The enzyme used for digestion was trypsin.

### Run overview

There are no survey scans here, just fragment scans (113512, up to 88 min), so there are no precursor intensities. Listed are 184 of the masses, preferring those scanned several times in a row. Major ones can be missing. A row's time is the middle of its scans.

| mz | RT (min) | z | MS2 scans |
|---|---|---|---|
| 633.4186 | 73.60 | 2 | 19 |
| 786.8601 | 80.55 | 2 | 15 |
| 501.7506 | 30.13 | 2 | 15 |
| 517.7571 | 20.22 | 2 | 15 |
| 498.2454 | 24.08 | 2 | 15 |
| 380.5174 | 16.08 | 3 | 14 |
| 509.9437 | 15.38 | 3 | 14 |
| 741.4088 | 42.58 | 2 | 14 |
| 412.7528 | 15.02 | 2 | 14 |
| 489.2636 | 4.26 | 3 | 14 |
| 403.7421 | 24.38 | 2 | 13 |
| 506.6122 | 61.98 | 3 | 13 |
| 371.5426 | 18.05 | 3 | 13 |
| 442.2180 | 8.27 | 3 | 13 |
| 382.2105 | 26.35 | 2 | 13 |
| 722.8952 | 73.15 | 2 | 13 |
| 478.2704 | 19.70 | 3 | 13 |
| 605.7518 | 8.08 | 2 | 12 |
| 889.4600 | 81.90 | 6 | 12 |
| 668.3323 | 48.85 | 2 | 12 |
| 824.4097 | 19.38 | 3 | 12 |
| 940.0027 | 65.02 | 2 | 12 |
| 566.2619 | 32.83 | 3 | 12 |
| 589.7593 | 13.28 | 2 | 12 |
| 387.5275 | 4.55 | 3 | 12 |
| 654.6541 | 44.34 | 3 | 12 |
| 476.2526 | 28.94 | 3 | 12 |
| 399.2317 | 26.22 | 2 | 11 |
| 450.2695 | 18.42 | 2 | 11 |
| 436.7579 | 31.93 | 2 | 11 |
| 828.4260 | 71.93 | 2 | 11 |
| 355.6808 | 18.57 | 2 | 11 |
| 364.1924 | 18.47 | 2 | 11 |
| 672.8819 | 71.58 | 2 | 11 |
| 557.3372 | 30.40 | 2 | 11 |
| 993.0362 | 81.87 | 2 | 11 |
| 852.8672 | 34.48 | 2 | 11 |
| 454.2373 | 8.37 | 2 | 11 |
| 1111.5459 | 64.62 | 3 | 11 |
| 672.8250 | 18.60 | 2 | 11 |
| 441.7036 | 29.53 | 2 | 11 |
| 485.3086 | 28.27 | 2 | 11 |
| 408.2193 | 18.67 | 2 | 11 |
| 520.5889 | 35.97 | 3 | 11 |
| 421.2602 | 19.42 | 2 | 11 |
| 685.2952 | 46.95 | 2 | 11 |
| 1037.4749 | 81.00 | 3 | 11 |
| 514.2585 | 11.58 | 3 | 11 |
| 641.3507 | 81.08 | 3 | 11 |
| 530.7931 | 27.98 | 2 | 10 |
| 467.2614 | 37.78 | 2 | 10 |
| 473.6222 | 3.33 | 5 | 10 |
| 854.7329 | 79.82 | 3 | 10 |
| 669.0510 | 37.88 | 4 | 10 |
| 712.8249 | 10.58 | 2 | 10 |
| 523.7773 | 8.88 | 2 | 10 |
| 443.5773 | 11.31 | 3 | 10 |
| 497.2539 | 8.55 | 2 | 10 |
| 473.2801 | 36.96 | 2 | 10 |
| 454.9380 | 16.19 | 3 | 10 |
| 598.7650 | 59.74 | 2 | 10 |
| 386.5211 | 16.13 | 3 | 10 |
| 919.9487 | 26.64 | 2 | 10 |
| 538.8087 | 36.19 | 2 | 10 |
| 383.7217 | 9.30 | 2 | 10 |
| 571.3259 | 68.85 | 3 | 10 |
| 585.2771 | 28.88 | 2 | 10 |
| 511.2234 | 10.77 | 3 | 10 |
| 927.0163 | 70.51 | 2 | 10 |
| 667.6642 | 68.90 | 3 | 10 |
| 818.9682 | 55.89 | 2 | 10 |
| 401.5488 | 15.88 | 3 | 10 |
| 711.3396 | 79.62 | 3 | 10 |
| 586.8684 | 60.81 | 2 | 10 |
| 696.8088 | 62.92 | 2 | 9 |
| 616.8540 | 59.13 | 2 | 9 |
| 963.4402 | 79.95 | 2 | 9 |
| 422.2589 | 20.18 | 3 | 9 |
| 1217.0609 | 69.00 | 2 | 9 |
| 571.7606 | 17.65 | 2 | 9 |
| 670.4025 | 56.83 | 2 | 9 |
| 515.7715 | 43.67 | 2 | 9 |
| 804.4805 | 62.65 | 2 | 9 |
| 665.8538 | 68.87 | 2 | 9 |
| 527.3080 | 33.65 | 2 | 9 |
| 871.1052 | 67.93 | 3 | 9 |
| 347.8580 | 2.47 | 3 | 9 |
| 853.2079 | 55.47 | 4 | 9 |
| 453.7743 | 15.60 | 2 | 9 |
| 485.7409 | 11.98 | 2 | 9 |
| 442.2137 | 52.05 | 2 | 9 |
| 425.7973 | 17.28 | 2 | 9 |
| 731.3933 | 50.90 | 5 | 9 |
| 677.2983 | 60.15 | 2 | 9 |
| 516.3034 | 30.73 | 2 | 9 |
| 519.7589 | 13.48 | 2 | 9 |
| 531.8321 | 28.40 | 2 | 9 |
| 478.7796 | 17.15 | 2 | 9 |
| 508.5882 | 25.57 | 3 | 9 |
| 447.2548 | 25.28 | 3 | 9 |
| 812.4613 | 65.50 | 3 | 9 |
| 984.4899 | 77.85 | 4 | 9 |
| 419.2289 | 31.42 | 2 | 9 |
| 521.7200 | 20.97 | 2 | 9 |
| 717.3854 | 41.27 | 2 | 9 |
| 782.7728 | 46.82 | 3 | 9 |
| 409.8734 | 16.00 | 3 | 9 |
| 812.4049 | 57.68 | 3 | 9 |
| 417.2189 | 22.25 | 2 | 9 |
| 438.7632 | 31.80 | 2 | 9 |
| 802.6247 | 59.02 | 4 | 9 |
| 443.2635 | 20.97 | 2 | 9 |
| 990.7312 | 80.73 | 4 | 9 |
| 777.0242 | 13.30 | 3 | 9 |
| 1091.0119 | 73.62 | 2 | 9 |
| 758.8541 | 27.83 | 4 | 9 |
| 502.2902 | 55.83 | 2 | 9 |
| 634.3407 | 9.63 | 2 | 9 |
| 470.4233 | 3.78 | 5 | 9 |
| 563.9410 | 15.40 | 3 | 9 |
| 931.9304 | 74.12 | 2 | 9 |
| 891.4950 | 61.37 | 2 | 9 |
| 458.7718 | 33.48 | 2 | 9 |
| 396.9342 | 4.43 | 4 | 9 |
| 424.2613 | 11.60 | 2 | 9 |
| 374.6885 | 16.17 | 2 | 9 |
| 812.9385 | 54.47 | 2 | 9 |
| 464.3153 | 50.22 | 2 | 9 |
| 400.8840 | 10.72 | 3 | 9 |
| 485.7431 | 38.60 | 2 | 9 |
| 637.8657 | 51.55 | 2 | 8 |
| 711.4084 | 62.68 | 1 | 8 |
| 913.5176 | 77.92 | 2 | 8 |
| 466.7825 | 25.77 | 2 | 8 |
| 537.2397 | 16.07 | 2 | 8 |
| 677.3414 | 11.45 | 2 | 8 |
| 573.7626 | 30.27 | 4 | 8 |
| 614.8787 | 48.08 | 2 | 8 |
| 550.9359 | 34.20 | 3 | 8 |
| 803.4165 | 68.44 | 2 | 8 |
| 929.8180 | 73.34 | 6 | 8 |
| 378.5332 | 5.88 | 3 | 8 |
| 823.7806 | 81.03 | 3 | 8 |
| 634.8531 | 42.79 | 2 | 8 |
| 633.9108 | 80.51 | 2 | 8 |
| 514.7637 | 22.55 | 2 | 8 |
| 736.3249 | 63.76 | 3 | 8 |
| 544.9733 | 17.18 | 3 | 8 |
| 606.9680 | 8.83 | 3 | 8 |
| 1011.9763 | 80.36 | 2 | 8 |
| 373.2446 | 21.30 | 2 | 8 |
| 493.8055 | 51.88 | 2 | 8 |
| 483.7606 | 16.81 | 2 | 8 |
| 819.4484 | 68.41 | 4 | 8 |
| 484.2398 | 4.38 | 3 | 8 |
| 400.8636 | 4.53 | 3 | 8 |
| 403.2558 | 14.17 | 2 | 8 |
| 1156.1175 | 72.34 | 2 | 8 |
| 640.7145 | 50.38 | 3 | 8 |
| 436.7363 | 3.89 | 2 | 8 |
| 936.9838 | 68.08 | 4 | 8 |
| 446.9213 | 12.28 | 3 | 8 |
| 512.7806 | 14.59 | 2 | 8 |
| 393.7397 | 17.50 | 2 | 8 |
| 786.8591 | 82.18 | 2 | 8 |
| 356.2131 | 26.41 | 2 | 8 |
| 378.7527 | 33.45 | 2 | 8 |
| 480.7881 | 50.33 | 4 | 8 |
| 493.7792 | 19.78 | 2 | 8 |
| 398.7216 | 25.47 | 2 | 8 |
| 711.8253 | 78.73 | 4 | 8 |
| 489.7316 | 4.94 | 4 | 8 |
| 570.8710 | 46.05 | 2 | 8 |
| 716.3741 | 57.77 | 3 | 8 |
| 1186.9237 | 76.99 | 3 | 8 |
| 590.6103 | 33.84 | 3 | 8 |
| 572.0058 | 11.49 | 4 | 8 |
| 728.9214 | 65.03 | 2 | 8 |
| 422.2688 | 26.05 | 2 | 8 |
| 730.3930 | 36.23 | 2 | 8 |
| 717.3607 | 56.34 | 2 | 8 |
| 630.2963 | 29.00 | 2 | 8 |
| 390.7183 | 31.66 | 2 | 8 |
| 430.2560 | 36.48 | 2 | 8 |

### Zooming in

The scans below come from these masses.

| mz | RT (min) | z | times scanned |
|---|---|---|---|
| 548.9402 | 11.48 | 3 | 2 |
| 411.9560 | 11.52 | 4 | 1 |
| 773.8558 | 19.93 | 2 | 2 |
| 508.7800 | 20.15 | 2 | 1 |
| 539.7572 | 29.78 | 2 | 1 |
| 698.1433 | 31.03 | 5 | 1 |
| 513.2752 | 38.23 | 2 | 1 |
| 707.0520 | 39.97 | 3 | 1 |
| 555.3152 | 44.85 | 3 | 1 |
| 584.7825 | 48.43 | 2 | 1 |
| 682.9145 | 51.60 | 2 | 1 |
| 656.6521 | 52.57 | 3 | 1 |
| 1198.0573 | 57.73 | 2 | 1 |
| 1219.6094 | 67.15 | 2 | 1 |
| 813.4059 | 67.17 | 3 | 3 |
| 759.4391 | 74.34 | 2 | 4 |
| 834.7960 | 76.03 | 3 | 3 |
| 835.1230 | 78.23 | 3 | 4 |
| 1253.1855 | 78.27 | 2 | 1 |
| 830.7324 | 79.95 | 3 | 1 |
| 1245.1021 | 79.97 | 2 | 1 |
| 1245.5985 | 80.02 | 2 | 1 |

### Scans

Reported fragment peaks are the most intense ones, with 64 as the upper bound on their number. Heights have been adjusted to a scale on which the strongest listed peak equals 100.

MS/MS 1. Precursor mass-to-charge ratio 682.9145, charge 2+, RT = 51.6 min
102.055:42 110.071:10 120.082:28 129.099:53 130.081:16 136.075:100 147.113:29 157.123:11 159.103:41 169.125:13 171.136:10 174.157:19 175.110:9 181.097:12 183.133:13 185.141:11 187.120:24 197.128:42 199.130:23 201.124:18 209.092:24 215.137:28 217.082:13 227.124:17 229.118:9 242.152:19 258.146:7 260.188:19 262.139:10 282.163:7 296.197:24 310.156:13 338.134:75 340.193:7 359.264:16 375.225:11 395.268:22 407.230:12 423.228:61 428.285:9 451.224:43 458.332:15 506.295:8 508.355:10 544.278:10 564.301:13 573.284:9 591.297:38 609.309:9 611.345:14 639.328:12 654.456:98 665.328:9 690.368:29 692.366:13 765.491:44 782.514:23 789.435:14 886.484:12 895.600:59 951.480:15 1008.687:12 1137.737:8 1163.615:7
What each peak is: [(102.055, "a1"), (147.113, "y1"), (209.092, "b2-H2O"), (296.197, "internal-PVV"), (338.134, "b3-H2O"), (359.264, "y3"), (395.268, "internal-PVVV"), (451.224, "b4-H2O"), (458.332, "y4"), (564.301, "b5-H2O"), (654.456, "y6"), (692.366, "b6-H2O"), (765.491, "y7-NH3"), (782.514, "y7"), (895.600, "y8"), (1008.687, "y9"), (1137.737, "y10")]
Call: EPEILQPVVVLK isolated at M+1 (0.99)

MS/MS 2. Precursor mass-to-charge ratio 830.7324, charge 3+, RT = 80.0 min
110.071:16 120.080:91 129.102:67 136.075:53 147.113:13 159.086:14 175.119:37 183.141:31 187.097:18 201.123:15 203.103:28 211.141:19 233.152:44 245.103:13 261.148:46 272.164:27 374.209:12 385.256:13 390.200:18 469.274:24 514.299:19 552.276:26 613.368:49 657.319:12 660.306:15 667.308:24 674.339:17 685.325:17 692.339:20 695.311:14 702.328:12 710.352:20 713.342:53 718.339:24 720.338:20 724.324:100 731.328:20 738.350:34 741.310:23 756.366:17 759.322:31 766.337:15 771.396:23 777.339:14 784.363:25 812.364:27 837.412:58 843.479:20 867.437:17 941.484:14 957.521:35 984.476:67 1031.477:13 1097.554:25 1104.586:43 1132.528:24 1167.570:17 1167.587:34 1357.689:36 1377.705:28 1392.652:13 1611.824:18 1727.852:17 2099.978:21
What each peak is: [(120.080, "Imm-F"), (136.075, "Imm-Y"), (175.119, "y1"), (374.209, "internal-PYL"), (390.200, "b3"), (552.276, "y4"), (667.308, "y5"), (718.339, "b7"), (724.324, "y6"), (837.412, "y7"), (984.476, "y8"), (1031.477, "b10"), (1097.554, "y9"), (1132.528, "b11"), (1357.689, "y11"), (1392.652, "b13"), (2099.978, "y19")]
Call: LFEVGGDPSETPYLFLGDYVDR isolated at M+1 (0.99)

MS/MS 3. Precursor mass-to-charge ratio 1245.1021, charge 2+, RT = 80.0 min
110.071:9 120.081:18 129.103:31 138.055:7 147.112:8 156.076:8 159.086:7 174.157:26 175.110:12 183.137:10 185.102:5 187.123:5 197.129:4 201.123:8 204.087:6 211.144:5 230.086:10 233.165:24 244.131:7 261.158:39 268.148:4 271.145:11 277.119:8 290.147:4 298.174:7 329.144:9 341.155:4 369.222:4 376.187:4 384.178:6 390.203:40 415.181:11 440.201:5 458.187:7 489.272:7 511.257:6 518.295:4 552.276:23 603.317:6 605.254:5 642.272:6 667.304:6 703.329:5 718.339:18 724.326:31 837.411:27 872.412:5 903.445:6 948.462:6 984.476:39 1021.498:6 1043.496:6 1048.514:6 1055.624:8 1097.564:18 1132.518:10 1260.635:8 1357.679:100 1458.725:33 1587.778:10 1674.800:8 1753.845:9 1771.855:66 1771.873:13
What each peak is: [(120.081, "Imm-F"), (233.165, "a2"), (261.158, "b2"), (277.119, "internal-FE"), (290.147, "y2"), (329.144, "internal-VGGD"), (376.187, "internal-FEV"), (390.203, "b3"), (415.181, "internal-PSET"), (489.272, "b4"), (552.276, "y4"), (603.317, "b6"), (667.304, "y5"), (718.339, "b7"), (724.326, "y6"), (837.411, "y7"), (984.476, "y8"), (1097.564, "y9"), (1132.518, "b11"), (1260.635, "y10"), (1357.679, "y11"), (1458.725, "y12"), (1587.778, "y13"), (1674.800, "y14"), (1753.845, "y15-H2O"), (1771.855, "y15")]
Call: LFEVGGDPSETPYLFLGDYVDR (0.99)

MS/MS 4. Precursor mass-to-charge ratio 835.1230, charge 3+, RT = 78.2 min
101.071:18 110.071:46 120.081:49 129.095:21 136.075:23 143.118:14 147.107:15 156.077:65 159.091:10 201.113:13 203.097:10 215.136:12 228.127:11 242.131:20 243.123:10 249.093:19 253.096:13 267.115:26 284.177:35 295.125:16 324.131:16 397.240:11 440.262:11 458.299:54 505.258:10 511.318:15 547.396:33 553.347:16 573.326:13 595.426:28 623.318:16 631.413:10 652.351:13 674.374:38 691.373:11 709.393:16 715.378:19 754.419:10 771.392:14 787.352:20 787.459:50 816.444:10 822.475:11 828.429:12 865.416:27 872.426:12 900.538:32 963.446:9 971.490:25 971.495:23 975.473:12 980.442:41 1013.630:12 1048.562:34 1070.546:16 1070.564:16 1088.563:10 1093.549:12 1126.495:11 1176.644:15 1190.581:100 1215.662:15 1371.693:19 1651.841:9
What each peak is: [(136.075, "Imm-Y"), (143.118, "a2"), (458.299, "y4"), (573.326, "y5"), (674.374, "y6"), (715.378, "y14-NH3²⁺"), (787.459, "y7"), (900.538, "y8"), (1013.630, "y9")]
Call: GILLEAYSPLGSSN(deam)SLLLTDPTIK (0.60) or GILLEAYSPLGSSNSLLLTDPTIK isolated at M+1 (0.05) or other (0.35)

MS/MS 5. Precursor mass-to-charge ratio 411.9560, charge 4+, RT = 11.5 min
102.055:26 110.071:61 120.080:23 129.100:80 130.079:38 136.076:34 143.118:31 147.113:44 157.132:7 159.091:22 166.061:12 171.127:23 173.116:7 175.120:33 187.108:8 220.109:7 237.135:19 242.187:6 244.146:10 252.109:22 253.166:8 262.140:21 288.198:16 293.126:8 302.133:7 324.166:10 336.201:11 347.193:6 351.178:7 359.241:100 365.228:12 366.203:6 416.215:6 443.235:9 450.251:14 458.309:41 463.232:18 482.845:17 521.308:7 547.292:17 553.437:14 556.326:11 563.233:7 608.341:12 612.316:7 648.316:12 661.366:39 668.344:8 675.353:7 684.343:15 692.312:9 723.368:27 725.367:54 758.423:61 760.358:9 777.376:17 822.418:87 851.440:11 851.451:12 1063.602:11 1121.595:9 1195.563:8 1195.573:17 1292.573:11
What each peak is: [(110.071, "Imm-H"), (147.113, "y1"), (159.091, "Imm-W"), (262.140, "y2"), (336.201, "b3"), (450.251, "b4"), (547.292, "b5"), (684.343, "y5"), (1195.563, "y9"), (1292.573, "y10-NH3")]
Call: VVHNPNNWHWVDK (0.98)

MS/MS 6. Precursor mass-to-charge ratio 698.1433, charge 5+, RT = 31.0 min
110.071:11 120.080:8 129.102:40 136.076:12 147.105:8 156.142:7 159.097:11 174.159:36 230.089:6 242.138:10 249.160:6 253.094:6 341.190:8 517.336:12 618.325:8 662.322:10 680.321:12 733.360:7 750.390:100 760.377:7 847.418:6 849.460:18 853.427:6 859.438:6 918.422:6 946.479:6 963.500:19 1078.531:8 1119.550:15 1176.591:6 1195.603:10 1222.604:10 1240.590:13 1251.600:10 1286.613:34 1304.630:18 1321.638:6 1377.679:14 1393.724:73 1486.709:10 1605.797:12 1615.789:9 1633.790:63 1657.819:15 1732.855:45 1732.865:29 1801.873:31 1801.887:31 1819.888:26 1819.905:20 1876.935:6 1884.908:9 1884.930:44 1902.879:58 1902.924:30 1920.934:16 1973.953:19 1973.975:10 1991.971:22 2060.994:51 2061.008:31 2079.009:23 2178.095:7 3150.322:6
What each peak is: [(110.071, "Imm-H"), (120.080, "Imm-F"), (136.076, "Imm-Y"), (253.094, "b2"), (733.360, "y6-NH3"), (750.390, "y6"), (849.460, "y7"), (918.422, "b7"), (946.479, "y8-NH3"), (963.500, "y8"), (1078.531, "y9"), (1486.709, "b12"), (1605.797, "a13"), (1615.789, "b13-H2O"), (1633.790, "b13"), (1732.855, "b14"), (1801.873, "b15-H2O"), (1819.888, "b15"), (1902.924, "b16-H2O"), (1920.934, "b16"), (1973.953, "b17-H2O"), (1991.971, "b17"), (2060.994, "b18-H2O"), (2079.009, "b18")]
Call: HDKWDHVVRPESFVSTASVNNDNVGNYQLR isolated at M+3 (0.85) or other (0.15)

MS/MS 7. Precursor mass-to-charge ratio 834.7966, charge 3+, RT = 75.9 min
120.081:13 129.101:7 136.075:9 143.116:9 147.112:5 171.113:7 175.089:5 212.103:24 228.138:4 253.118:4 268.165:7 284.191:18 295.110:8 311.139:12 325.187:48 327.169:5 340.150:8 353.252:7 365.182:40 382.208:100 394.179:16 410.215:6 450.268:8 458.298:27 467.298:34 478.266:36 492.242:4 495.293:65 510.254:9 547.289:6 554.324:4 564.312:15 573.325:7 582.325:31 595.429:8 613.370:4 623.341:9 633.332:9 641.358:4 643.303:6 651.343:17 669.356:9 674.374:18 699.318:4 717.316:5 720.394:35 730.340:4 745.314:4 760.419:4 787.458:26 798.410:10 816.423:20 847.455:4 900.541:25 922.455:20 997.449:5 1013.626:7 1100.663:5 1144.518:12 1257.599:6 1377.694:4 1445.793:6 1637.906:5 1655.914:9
What each peak is: [(129.101, "y1-H2O"), (136.075, "Imm-Y"), (143.116, "a2"), (147.112, "y1"), (171.113, "b2"), (458.298, "y4"), (573.325, "y5"), (674.374, "y6"), (760.419, "b7"), (787.458, "y7"), (847.455, "b8"), (900.541, "y8"), (1013.626, "y9"), (1100.663, "y10"), (1445.793, "y14"), (1637.906, "y16-H2O"), (1655.914, "y16")]
Call: GILLEAYSPLGSSNSLLLTDPTIK (0.99)

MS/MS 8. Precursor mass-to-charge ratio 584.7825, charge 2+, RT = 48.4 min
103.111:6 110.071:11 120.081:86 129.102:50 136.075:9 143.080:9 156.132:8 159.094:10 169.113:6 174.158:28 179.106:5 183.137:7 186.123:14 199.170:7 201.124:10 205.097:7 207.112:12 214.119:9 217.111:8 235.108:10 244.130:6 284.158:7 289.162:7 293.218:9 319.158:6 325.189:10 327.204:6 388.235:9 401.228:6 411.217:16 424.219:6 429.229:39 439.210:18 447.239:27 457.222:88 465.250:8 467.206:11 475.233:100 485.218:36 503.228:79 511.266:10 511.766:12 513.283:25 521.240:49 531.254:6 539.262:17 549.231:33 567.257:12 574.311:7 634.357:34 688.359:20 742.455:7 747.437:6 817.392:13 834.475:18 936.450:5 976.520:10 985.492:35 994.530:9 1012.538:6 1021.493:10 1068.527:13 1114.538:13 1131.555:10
What each peak is: [(120.081, "Imm-F"), (159.094, "Imm-W"), (205.097, "b2"), (289.162, "y3"), (388.235, "y4"), (574.311, "y5"), (688.359, "y6"), (817.392, "y7"), (1021.493, "y9")]
Call: FGFENWVGGR (0.90)

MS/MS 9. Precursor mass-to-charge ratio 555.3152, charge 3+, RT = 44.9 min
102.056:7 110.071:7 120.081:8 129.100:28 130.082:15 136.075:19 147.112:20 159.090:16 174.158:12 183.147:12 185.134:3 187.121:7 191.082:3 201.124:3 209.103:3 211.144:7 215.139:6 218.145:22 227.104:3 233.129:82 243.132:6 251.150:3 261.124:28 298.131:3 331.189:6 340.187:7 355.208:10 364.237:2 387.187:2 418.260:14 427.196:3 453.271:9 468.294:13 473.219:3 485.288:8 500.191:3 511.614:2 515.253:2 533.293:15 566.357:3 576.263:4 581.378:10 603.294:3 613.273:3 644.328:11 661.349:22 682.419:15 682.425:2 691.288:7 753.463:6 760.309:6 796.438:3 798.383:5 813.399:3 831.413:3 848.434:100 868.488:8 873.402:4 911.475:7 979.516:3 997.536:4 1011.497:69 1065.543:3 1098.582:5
What each peak is: [(102.056, "Imm-E"), (110.071, "Imm-H"), (147.112, "y1"), (183.147, "a2"), (201.124, "y2-NH3"), (211.144, "b2"), (355.208, "y3"), (453.271, "b4"), (468.294, "y4"), (566.357, "b5"), (581.378, "y5"), (682.425, "y6"), (753.463, "y7"), (796.438, "b7"), (868.488, "y8"), (911.475, "b8"), (979.516, "y9-H2O"), (997.536, "y9"), (1065.543, "b10-H2O"), (1098.582, "y10")]
Call: LPIELTEDATILHAK (0.99)

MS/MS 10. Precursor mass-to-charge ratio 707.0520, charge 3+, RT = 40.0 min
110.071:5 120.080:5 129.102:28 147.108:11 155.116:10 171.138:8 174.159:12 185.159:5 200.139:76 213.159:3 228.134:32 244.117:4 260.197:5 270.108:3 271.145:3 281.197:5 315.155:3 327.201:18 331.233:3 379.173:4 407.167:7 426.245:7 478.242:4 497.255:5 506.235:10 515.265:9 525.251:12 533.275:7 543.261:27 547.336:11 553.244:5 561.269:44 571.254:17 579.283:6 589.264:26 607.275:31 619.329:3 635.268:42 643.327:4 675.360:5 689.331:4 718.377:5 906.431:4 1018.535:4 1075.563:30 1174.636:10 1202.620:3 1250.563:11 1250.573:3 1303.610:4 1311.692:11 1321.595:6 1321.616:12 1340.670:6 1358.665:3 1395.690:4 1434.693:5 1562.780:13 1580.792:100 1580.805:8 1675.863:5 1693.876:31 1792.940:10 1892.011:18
What each peak is: [(110.071, "Imm-H"), (129.102, "y1-H2O"), (200.139, "a2"), (213.159, "internal-IV"), (228.134, "b2"), (260.197, "y2"), (270.108, "internal-PGD"), (327.201, "b3"), (331.233, "y3"), (407.167, "internal-PGDH"), (506.235, "internal-PGDHV"), (675.360, "y6"), (1018.535, "y9"), (1075.563, "y10"), (1174.636, "y11"), (1311.692, "y12"), (1562.780, "y15-H2O"), (1580.792, "y15"), (1675.863, "y16-H2O"), (1693.876, "y16"), (1792.940, "y17"), (1892.011, "y18")]
Call: NIVVLPGDHVGTEITNEAIK (0.99)

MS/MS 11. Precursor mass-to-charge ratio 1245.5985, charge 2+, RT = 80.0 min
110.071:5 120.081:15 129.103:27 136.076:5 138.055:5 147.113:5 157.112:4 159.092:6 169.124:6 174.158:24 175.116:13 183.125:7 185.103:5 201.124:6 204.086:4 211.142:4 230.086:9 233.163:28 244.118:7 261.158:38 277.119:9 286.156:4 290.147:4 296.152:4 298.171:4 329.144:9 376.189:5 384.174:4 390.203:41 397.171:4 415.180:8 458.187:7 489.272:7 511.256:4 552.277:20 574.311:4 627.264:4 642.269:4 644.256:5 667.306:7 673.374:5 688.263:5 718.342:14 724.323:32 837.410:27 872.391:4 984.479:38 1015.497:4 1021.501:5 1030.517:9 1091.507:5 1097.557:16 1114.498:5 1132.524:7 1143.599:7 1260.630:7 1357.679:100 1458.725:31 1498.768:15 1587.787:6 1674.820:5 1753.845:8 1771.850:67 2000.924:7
What each peak is: [(120.081, "Imm-F"), (136.076, "Imm-Y"), (175.116, "y1"), (233.163, "a2"), (261.158, "b2"), (277.119, "internal-FE"), (290.147, "y2"), (329.144, "internal-VGGD"), (376.189, "internal-FEV"), (390.203, "b3"), (415.180, "internal-PSET"), (489.272, "b4"), (552.277, "y4"), (667.306, "y5"), (718.342, "b7"), (724.323, "y6"), (837.410, "y7"), (984.479, "y8"), (1097.557, "y9"), (1114.498, "b11-H2O"), (1132.524, "b11"), (1260.630, "y10"), (1357.679, "y11"), (1458.725, "y12"), (1587.787, "y13"), (1674.820, "y14"), (1753.845, "y15-H2O"), (1771.850, "y15"), (2000.924, "y18")]
Call: LFEVGGDPSETPYLFLGDYVDR isolated at M+1 (0.99)

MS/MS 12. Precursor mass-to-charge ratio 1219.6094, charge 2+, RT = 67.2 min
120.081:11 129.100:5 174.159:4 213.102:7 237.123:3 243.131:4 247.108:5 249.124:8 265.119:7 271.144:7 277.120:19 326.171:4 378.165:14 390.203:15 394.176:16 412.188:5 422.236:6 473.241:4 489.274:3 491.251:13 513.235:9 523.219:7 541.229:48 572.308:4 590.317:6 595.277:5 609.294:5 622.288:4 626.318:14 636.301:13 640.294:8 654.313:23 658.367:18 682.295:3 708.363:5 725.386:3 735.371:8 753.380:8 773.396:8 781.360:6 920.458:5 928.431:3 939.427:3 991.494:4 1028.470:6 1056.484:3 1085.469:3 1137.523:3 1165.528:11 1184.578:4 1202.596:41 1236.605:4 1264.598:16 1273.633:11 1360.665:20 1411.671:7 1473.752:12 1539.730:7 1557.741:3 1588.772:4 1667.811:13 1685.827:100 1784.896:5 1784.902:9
What each peak is: [(120.081, "Imm-F"), (237.123, "a2"), (247.108, "b2-H2O"), (249.124, "internal-TF"), (265.119, "b2"), (277.120, "internal-FE"), (326.171, "internal-PDI"), (378.165, "internal-TFE"), (390.203, "internal-FEI"), (394.176, "b3-H2O"), (412.188, "b3"), (422.236, "y3"), (489.274, "internal-FEIV"), (491.251, "internal-TFEI"), (513.235, "a4"), (523.219, "b4-H2O"), (541.229, "b4"), (626.318, "a5"), (636.301, "b5-H2O"), (654.313, "b5"), (658.367, "y5"), (682.295, "internal-PNAFDH"), (725.386, "a6"), (735.371, "b6-H2O"), (753.380, "b6"), (773.396, "y6"), (920.458, "y7"), (991.494, "y8"), (1184.578, "y10-H2O"), (1202.596, "y10"), (1236.605, "b11"), (1273.633, "y11"), (1360.665, "y12"), (1473.752, "y13"), (1588.772, "y14"), (1667.811, "y15-H2O"), (1685.827, "y15"), (1784.896, "y16")]
Call: YTFEIVPDISAPNAFDHVFQK (0.99)

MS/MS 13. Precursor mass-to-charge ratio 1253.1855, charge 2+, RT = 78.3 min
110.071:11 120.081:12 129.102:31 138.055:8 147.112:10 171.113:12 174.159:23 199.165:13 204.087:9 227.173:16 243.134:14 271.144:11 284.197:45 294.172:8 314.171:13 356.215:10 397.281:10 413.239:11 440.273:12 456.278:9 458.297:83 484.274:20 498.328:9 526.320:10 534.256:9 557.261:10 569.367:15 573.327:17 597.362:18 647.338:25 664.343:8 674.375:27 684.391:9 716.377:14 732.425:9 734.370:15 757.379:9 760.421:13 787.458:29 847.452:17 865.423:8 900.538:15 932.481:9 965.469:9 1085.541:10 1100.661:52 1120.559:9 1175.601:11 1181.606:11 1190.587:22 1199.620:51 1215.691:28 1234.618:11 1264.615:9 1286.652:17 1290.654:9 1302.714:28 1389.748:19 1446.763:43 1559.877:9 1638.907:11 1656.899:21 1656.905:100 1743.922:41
What each peak is: [(129.102, "y1-H2O"), (147.112, "y1"), (171.113, "b2"), (227.173, "internal-IL"), (243.134, "internal-LE"), (284.197, "b3"), (314.171, "internal-LEA"), (356.215, "internal-LLE"), (397.281, "b4"), (458.297, "y4"), (498.328, "a5"), (526.320, "b5"), (569.367, "a6"), (573.327, "y5"), (597.362, "b6"), (674.375, "y6"), (732.425, "a7"), (760.421, "b7"), (787.458, "y7"), (847.452, "b8"), (900.538, "y8"), (1100.661, "y10"), (1215.691, "y11"), (1302.714, "y12"), (1389.748, "y13"), (1446.763, "y14"), (1559.877, "y15"), (1638.907, "y16-H2O"), (1656.905, "y16"), (1743.922, "y17")]
Call: GILLEAYSPLGSSN(deam)SLLLTDPTIK isolated at M+2 (0.90)

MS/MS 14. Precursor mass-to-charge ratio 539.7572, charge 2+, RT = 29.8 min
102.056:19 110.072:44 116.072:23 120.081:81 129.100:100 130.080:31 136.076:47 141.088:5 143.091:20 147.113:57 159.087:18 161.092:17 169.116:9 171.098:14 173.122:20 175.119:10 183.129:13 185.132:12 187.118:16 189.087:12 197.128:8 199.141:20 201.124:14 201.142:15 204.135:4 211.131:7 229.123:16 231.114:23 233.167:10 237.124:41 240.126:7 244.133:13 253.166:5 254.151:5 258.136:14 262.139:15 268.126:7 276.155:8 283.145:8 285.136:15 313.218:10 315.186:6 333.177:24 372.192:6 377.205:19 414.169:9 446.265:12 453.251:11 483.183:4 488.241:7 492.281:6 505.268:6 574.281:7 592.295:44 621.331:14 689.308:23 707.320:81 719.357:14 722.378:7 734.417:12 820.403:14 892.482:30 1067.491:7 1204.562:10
What each peak is: [(102.056, "Imm-E"), (120.081, "Imm-F"), (147.113, "y1"), (231.114, "a2"), (244.133, "y4-H2O²⁺"), (276.155, "y2"), (372.192, "b3"), (377.205, "y3"), (488.241, "y4-NH3"), (505.268, "y4"), (574.281, "y5-H2O"), (592.295, "y5"), (689.308, "y6-H2O"), (707.320, "y6"), (820.403, "y7")]
Call: (pyro)-QFLDSQTEK (0.99)

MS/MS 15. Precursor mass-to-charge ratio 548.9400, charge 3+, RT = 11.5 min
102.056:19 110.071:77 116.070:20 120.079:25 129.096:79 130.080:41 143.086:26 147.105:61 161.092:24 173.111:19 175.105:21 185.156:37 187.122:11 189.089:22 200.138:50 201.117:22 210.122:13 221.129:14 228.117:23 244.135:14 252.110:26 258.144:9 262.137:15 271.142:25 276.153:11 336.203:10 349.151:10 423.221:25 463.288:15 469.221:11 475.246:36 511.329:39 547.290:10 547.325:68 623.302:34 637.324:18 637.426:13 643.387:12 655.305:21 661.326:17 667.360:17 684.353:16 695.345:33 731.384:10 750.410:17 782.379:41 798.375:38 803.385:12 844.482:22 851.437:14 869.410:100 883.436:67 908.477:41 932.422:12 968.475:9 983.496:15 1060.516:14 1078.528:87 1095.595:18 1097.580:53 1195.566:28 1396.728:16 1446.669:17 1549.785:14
Same neutral mass as scan 5, at another charge and at about the same time. The peaks in common include that scan's b3, b5, y2, y5 and y9.
What each peak is: [(110.071, "Imm-H"), (262.137, "y2"), (336.203, "b3"), (547.290, "b5"), (655.305, "y10²⁺"), (684.353, "y5"), (1195.566, "y9"), (1446.669, "y11")]
Call: VVHNPNNWHWVDK (0.90)

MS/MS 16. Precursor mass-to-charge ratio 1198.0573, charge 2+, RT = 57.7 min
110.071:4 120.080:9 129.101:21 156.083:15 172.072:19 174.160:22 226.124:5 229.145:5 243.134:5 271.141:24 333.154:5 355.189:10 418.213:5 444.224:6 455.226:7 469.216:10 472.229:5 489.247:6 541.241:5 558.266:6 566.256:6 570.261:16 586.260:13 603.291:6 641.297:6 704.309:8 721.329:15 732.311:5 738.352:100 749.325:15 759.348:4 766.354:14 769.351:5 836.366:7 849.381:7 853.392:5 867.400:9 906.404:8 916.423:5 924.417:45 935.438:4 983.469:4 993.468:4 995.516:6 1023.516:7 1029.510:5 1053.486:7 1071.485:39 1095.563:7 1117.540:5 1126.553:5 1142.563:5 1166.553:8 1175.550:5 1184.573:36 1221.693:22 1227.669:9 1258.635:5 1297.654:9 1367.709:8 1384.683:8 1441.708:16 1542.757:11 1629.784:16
What each peak is: [(110.071, "Imm-H"), (120.080, "Imm-F"), (172.072, "b2"), (271.141, "b3"), (333.154, "internal-FAN"), (418.213, "b4"), (455.226, "internal-PATNA"), (469.216, "y4"), (489.247, "b5"), (570.261, "y5"), (586.260, "b6-NH3"), (603.291, "b6"), (641.297, "y6"), (721.329, "y7-NH3"), (738.352, "y7"), (749.325, "b7-NH3"), (766.354, "b7"), (836.366, "b8-NH3"), (849.381, "y8-H2O"), (853.392, "b8"), (867.400, "y8"), (906.404, "y9-H2O"), (924.417, "y9"), (1053.486, "y10-H2O"), (1071.485, "y10"), (1166.553, "y11-H2O"), (1184.573, "y11"), (1297.654, "y12"), (1384.683, "y13"), (1441.708, "y14"), (1542.757, "y15"), (1629.784, "y16")]
Call: GNVFANYSTGSILFGEPATNAQH (0.90)

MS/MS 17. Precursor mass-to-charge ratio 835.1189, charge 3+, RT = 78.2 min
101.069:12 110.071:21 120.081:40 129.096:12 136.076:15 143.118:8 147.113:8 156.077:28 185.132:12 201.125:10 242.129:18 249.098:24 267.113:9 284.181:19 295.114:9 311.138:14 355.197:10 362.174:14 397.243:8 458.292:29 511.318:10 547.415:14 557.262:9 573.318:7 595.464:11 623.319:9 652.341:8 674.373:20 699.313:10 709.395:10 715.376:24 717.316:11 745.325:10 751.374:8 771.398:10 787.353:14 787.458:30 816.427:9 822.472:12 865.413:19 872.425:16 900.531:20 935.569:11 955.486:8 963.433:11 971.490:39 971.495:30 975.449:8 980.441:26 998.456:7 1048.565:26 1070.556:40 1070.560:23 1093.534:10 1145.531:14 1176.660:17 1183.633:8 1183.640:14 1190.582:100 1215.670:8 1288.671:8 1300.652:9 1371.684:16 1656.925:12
Relative to scan 7, the neutral mass is about 0.97 Da heavier. The peaks in common include scan 7's y1, y4, y5, y6, y7 and y8.
What each peak is: [(136.076, "Imm-Y"), (143.118, "a2"), (147.113, "y1"), (458.292, "y4"), (573.318, "y5"), (674.373, "y6"), (715.376, "y14-NH3²⁺"), (787.458, "y7"), (900.531, "y8"), (1183.633, "b12-H2O"), (1215.670, "y11"), (1288.671, "b13"), (1656.925, "y16")]
Call: GILLEAYSPLGSSN(deam)SLLLTDPTIK (0.85) or other (0.15)

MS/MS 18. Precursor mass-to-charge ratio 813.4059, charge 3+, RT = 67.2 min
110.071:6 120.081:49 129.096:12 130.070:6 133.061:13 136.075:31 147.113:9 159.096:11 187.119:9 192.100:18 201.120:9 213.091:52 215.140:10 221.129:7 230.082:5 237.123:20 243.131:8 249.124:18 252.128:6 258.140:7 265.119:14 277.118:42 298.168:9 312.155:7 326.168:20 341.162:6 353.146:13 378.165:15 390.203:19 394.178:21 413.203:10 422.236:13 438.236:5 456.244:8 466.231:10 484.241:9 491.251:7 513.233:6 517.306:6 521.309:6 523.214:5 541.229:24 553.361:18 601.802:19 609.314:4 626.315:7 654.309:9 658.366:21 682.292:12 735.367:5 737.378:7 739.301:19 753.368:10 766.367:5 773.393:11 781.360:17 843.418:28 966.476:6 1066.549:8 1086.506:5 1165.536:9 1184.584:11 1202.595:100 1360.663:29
The same neutral mass as scan 12, in a different charge state and at about the same time. The peaks in common include that scan's b2, b4, b5, y3, y5, y6, y10 and y12.
What each peak is: [(110.071, "Imm-H"), (120.081, "Imm-F"), (136.075, "Imm-Y"), (147.113, "y1"), (221.129, "internal-TF-CO"), (237.123, "a2"), (249.124, "internal-TF"), (265.119, "b2"), (277.118, "internal-FE"), (312.155, "internal-VPD"), (326.168, "internal-PDI"), (378.165, "internal-TFE"), (390.203, "internal-FEI"), (394.178, "b3-H2O"), (413.203, "internal-PDIS"), (422.236, "y3"), (484.241, "internal-PDISA"), (491.251, "internal-TFEI"), (513.233, "a4"), (521.309, "y4"), (523.214, "b4-H2O"), (541.229, "b4"), (601.802, "y10²⁺"), (626.315, "a5"), (654.309, "b5"), (658.366, "y5"), (682.292, "internal-PNAFDH"), (735.367, "b6-H2O"), (737.378, "y13²⁺"), (773.393, "y6"), (843.418, "y15²⁺"), (1184.584, "y10-H2O"), (1202.595, "y10"), (1360.663, "y12")]
Call: YTFEIVPDISAPNAFDHVFQK (0.99)

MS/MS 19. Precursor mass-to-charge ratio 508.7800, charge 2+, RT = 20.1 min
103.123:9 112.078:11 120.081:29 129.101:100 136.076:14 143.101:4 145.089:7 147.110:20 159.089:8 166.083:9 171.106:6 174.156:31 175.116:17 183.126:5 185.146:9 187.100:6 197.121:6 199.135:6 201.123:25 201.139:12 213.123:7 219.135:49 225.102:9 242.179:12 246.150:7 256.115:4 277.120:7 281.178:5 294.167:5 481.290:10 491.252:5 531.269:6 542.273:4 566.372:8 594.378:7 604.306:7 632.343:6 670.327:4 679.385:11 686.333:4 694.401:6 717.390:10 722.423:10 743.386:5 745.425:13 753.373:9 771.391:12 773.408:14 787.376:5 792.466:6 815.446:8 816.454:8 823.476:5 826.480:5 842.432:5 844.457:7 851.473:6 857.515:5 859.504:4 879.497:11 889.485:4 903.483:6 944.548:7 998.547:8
What each peak is: [(120.081, "Imm-F"), (147.110, "y1"), (225.102, "b2"), (542.273, "b5"), (670.327, "b6"), (679.385, "y6"), (743.386, "a7"), (753.373, "b7-H2O"), (771.391, "b7"), (792.466, "y7"), (879.497, "y8")]
Call: HSLGFQTVK (0.99)

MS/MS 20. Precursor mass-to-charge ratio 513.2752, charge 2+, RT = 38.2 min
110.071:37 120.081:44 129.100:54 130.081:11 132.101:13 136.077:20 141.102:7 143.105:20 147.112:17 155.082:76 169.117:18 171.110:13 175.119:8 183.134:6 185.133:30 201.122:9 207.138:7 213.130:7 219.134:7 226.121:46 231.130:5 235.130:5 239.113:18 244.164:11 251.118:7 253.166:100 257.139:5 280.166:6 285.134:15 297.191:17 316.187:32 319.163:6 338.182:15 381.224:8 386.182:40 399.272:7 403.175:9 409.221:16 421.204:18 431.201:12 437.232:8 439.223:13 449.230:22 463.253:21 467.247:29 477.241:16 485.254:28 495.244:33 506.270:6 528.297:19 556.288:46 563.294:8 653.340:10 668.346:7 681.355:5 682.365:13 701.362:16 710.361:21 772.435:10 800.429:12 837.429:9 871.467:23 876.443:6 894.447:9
What each peak is: [(110.071, "Imm-H"), (120.081, "Imm-F"), (132.101, "y1"), (155.082, "b2"), (201.122, "y2-H2O"), (219.134, "y2"), (226.121, "b3"), (316.187, "y3"), (338.182, "internal-VTH"), (386.182, "internal-THF"), (409.221, "internal-AVTH"), (463.253, "y4"), (485.254, "internal-VTHF"), (506.270, "internal-PAVTH"), (563.294, "b6"), (653.340, "internal-PAVTHF"), (682.365, "a7"), (701.362, "y6"), (710.361, "b7"), (800.429, "y7"), (871.467, "y8"), (876.443, "b9-H2O"), (894.447, "b9")]
Call: GPAVTHFPSL (0.99)

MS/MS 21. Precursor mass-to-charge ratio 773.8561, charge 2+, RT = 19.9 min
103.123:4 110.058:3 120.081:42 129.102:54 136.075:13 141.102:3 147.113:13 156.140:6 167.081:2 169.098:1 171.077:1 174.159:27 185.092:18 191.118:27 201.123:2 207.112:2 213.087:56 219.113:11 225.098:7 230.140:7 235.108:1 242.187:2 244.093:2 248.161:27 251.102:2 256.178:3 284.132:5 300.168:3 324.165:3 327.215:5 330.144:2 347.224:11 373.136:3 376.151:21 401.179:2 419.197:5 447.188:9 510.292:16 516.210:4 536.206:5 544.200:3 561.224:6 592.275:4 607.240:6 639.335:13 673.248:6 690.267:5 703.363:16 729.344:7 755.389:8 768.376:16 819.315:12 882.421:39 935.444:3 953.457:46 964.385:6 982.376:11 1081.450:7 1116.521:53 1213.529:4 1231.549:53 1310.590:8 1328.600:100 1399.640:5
What each peak is: [(120.081, "Imm-F"), (129.102, "y1-H2O"), (136.075, "Imm-Y"), (141.102, "internal-AP-CO"), (147.113, "y1"), (169.098, "internal-AP"), (185.092, "internal-PD-CO"), (191.118, "a2"), (201.123, "internal-VT"), (207.112, "internal-YA-CO"), (213.087, "internal-PD"), (219.113, "b2"), (235.108, "internal-YA"), (244.093, "internal-NE"), (248.161, "y2"), (373.136, "internal-NEE"), (376.151, "internal-PDY"), (447.188, "internal-APDY"), (510.292, "y4"), (639.335, "y5"), (768.376, "y6"), (882.421, "y7"), (935.444, "y8-H2O"), (953.457, "y8"), (1116.521, "y9"), (1213.529, "y10-H2O"), (1231.549, "y10"), (1310.590, "y11-H2O"), (1328.600, "y11"), (1399.640, "y12")]
Call: FAPDYANEEYVTK (0.99)

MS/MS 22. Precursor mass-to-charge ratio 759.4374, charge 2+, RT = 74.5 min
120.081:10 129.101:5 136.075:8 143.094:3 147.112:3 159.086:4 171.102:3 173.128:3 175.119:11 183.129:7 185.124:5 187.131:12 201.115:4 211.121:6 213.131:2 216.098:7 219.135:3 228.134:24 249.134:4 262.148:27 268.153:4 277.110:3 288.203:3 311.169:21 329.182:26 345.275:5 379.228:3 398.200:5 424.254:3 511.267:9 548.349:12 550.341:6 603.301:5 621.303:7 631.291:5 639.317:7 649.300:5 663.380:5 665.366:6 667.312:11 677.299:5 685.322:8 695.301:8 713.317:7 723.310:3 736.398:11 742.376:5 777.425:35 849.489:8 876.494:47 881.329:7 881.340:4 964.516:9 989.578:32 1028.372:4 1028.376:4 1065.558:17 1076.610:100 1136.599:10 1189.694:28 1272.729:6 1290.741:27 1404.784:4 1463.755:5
What each peak is: [(120.081, "Imm-F"), (175.119, "y1"), (216.098, "internal-NT"), (228.134, "b2"), (288.203, "y2"), (311.169, "b3-H2O"), (329.182, "b3"), (424.254, "b4-H2O"), (663.380, "y5"), (777.425, "y6"), (876.494, "y7"), (989.578, "y8"), (1076.610, "y9"), (1189.694, "y10"), (1272.729, "y11-H2O"), (1290.741, "y11"), (1404.784, "y12")]
Call: INTLSLVNDFIIR (0.99)

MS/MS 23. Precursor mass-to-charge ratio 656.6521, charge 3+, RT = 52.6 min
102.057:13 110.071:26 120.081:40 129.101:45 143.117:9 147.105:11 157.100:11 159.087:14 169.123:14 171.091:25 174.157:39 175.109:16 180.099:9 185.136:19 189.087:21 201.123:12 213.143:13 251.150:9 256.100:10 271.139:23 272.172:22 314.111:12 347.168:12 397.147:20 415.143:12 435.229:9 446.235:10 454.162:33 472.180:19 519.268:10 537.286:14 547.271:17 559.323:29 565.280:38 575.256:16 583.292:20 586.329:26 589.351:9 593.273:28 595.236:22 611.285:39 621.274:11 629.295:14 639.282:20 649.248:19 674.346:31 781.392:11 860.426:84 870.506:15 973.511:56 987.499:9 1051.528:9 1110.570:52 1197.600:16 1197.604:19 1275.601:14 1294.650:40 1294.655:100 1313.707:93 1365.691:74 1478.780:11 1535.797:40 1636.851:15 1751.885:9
What each peak is: [(102.057, "a1"), (110.071, "Imm-H"), (189.087, "a2"), (251.150, "internal-HL"), (347.168, "y3"), (415.143, "b4-H2O"), (446.235, "y4"), (547.271, "y9-NH3²⁺"), (559.323, "y5"), (674.346, "y6"), (860.426, "y7"), (973.511, "y8"), (1110.570, "y9"), (1197.600, "y10"), (1294.655, "y11"), (1365.691, "y12"), (1478.780, "y13"), (1535.797, "y14"), (1636.851, "y15"), (1751.885, "y16")]
Call: ESDTGLAPSHLWDIVGDR (0.99)

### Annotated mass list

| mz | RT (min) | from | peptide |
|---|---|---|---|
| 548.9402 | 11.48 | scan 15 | VVHNPNNWHWVDK |
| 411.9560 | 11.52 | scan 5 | VVHNPNNWHWVDK |
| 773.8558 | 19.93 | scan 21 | FAPDYANEEYVTK |
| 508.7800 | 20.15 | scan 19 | HSLGFQTVK |
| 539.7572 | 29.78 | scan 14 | (pyro)-QFLDSQTEK |
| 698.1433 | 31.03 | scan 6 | HDKWDHVVRPESFVSTASVNNDNVGNYQLR isolated at M+3 |
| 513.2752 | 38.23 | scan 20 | GPAVTHFPSL |
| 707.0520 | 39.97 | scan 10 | NIVVLPGDHVGTEITNEAIK |
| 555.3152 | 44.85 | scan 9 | LPIELTEDATILHAK |
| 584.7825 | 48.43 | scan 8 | FGFENWVGGR |
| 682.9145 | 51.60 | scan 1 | EPEILQPVVVLK isolated at M+1 |
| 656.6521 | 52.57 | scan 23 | ESDTGLAPSHLWDIVGDR |
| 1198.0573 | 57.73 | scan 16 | GNVFANYSTGSILFGEPATNAQH |
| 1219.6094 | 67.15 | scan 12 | YTFEIVPDISAPNAFDHVFQK |
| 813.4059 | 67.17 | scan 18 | YTFEIVPDISAPNAFDHVFQK |
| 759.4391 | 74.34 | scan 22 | INTLSLVNDFIIR |
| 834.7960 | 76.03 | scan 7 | GILLEAYSPLGSSNSLLLTDPTIK |
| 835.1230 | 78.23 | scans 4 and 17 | GILLEAYSPLGSSN(deam)SLLLTDPTIK |
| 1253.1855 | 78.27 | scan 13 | GILLEAYSPLGSSN(deam)SLLLTDPTIK isolated at M+2 |
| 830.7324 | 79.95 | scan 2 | LFEVGGDPSETPYLFLGDYVDR isolated at M+1 |
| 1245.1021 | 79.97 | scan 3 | LFEVGGDPSETPYLFLGDYVDR |
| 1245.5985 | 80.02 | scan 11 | LFEVGGDPSETPYLFLGDYVDR isolated at M+1 |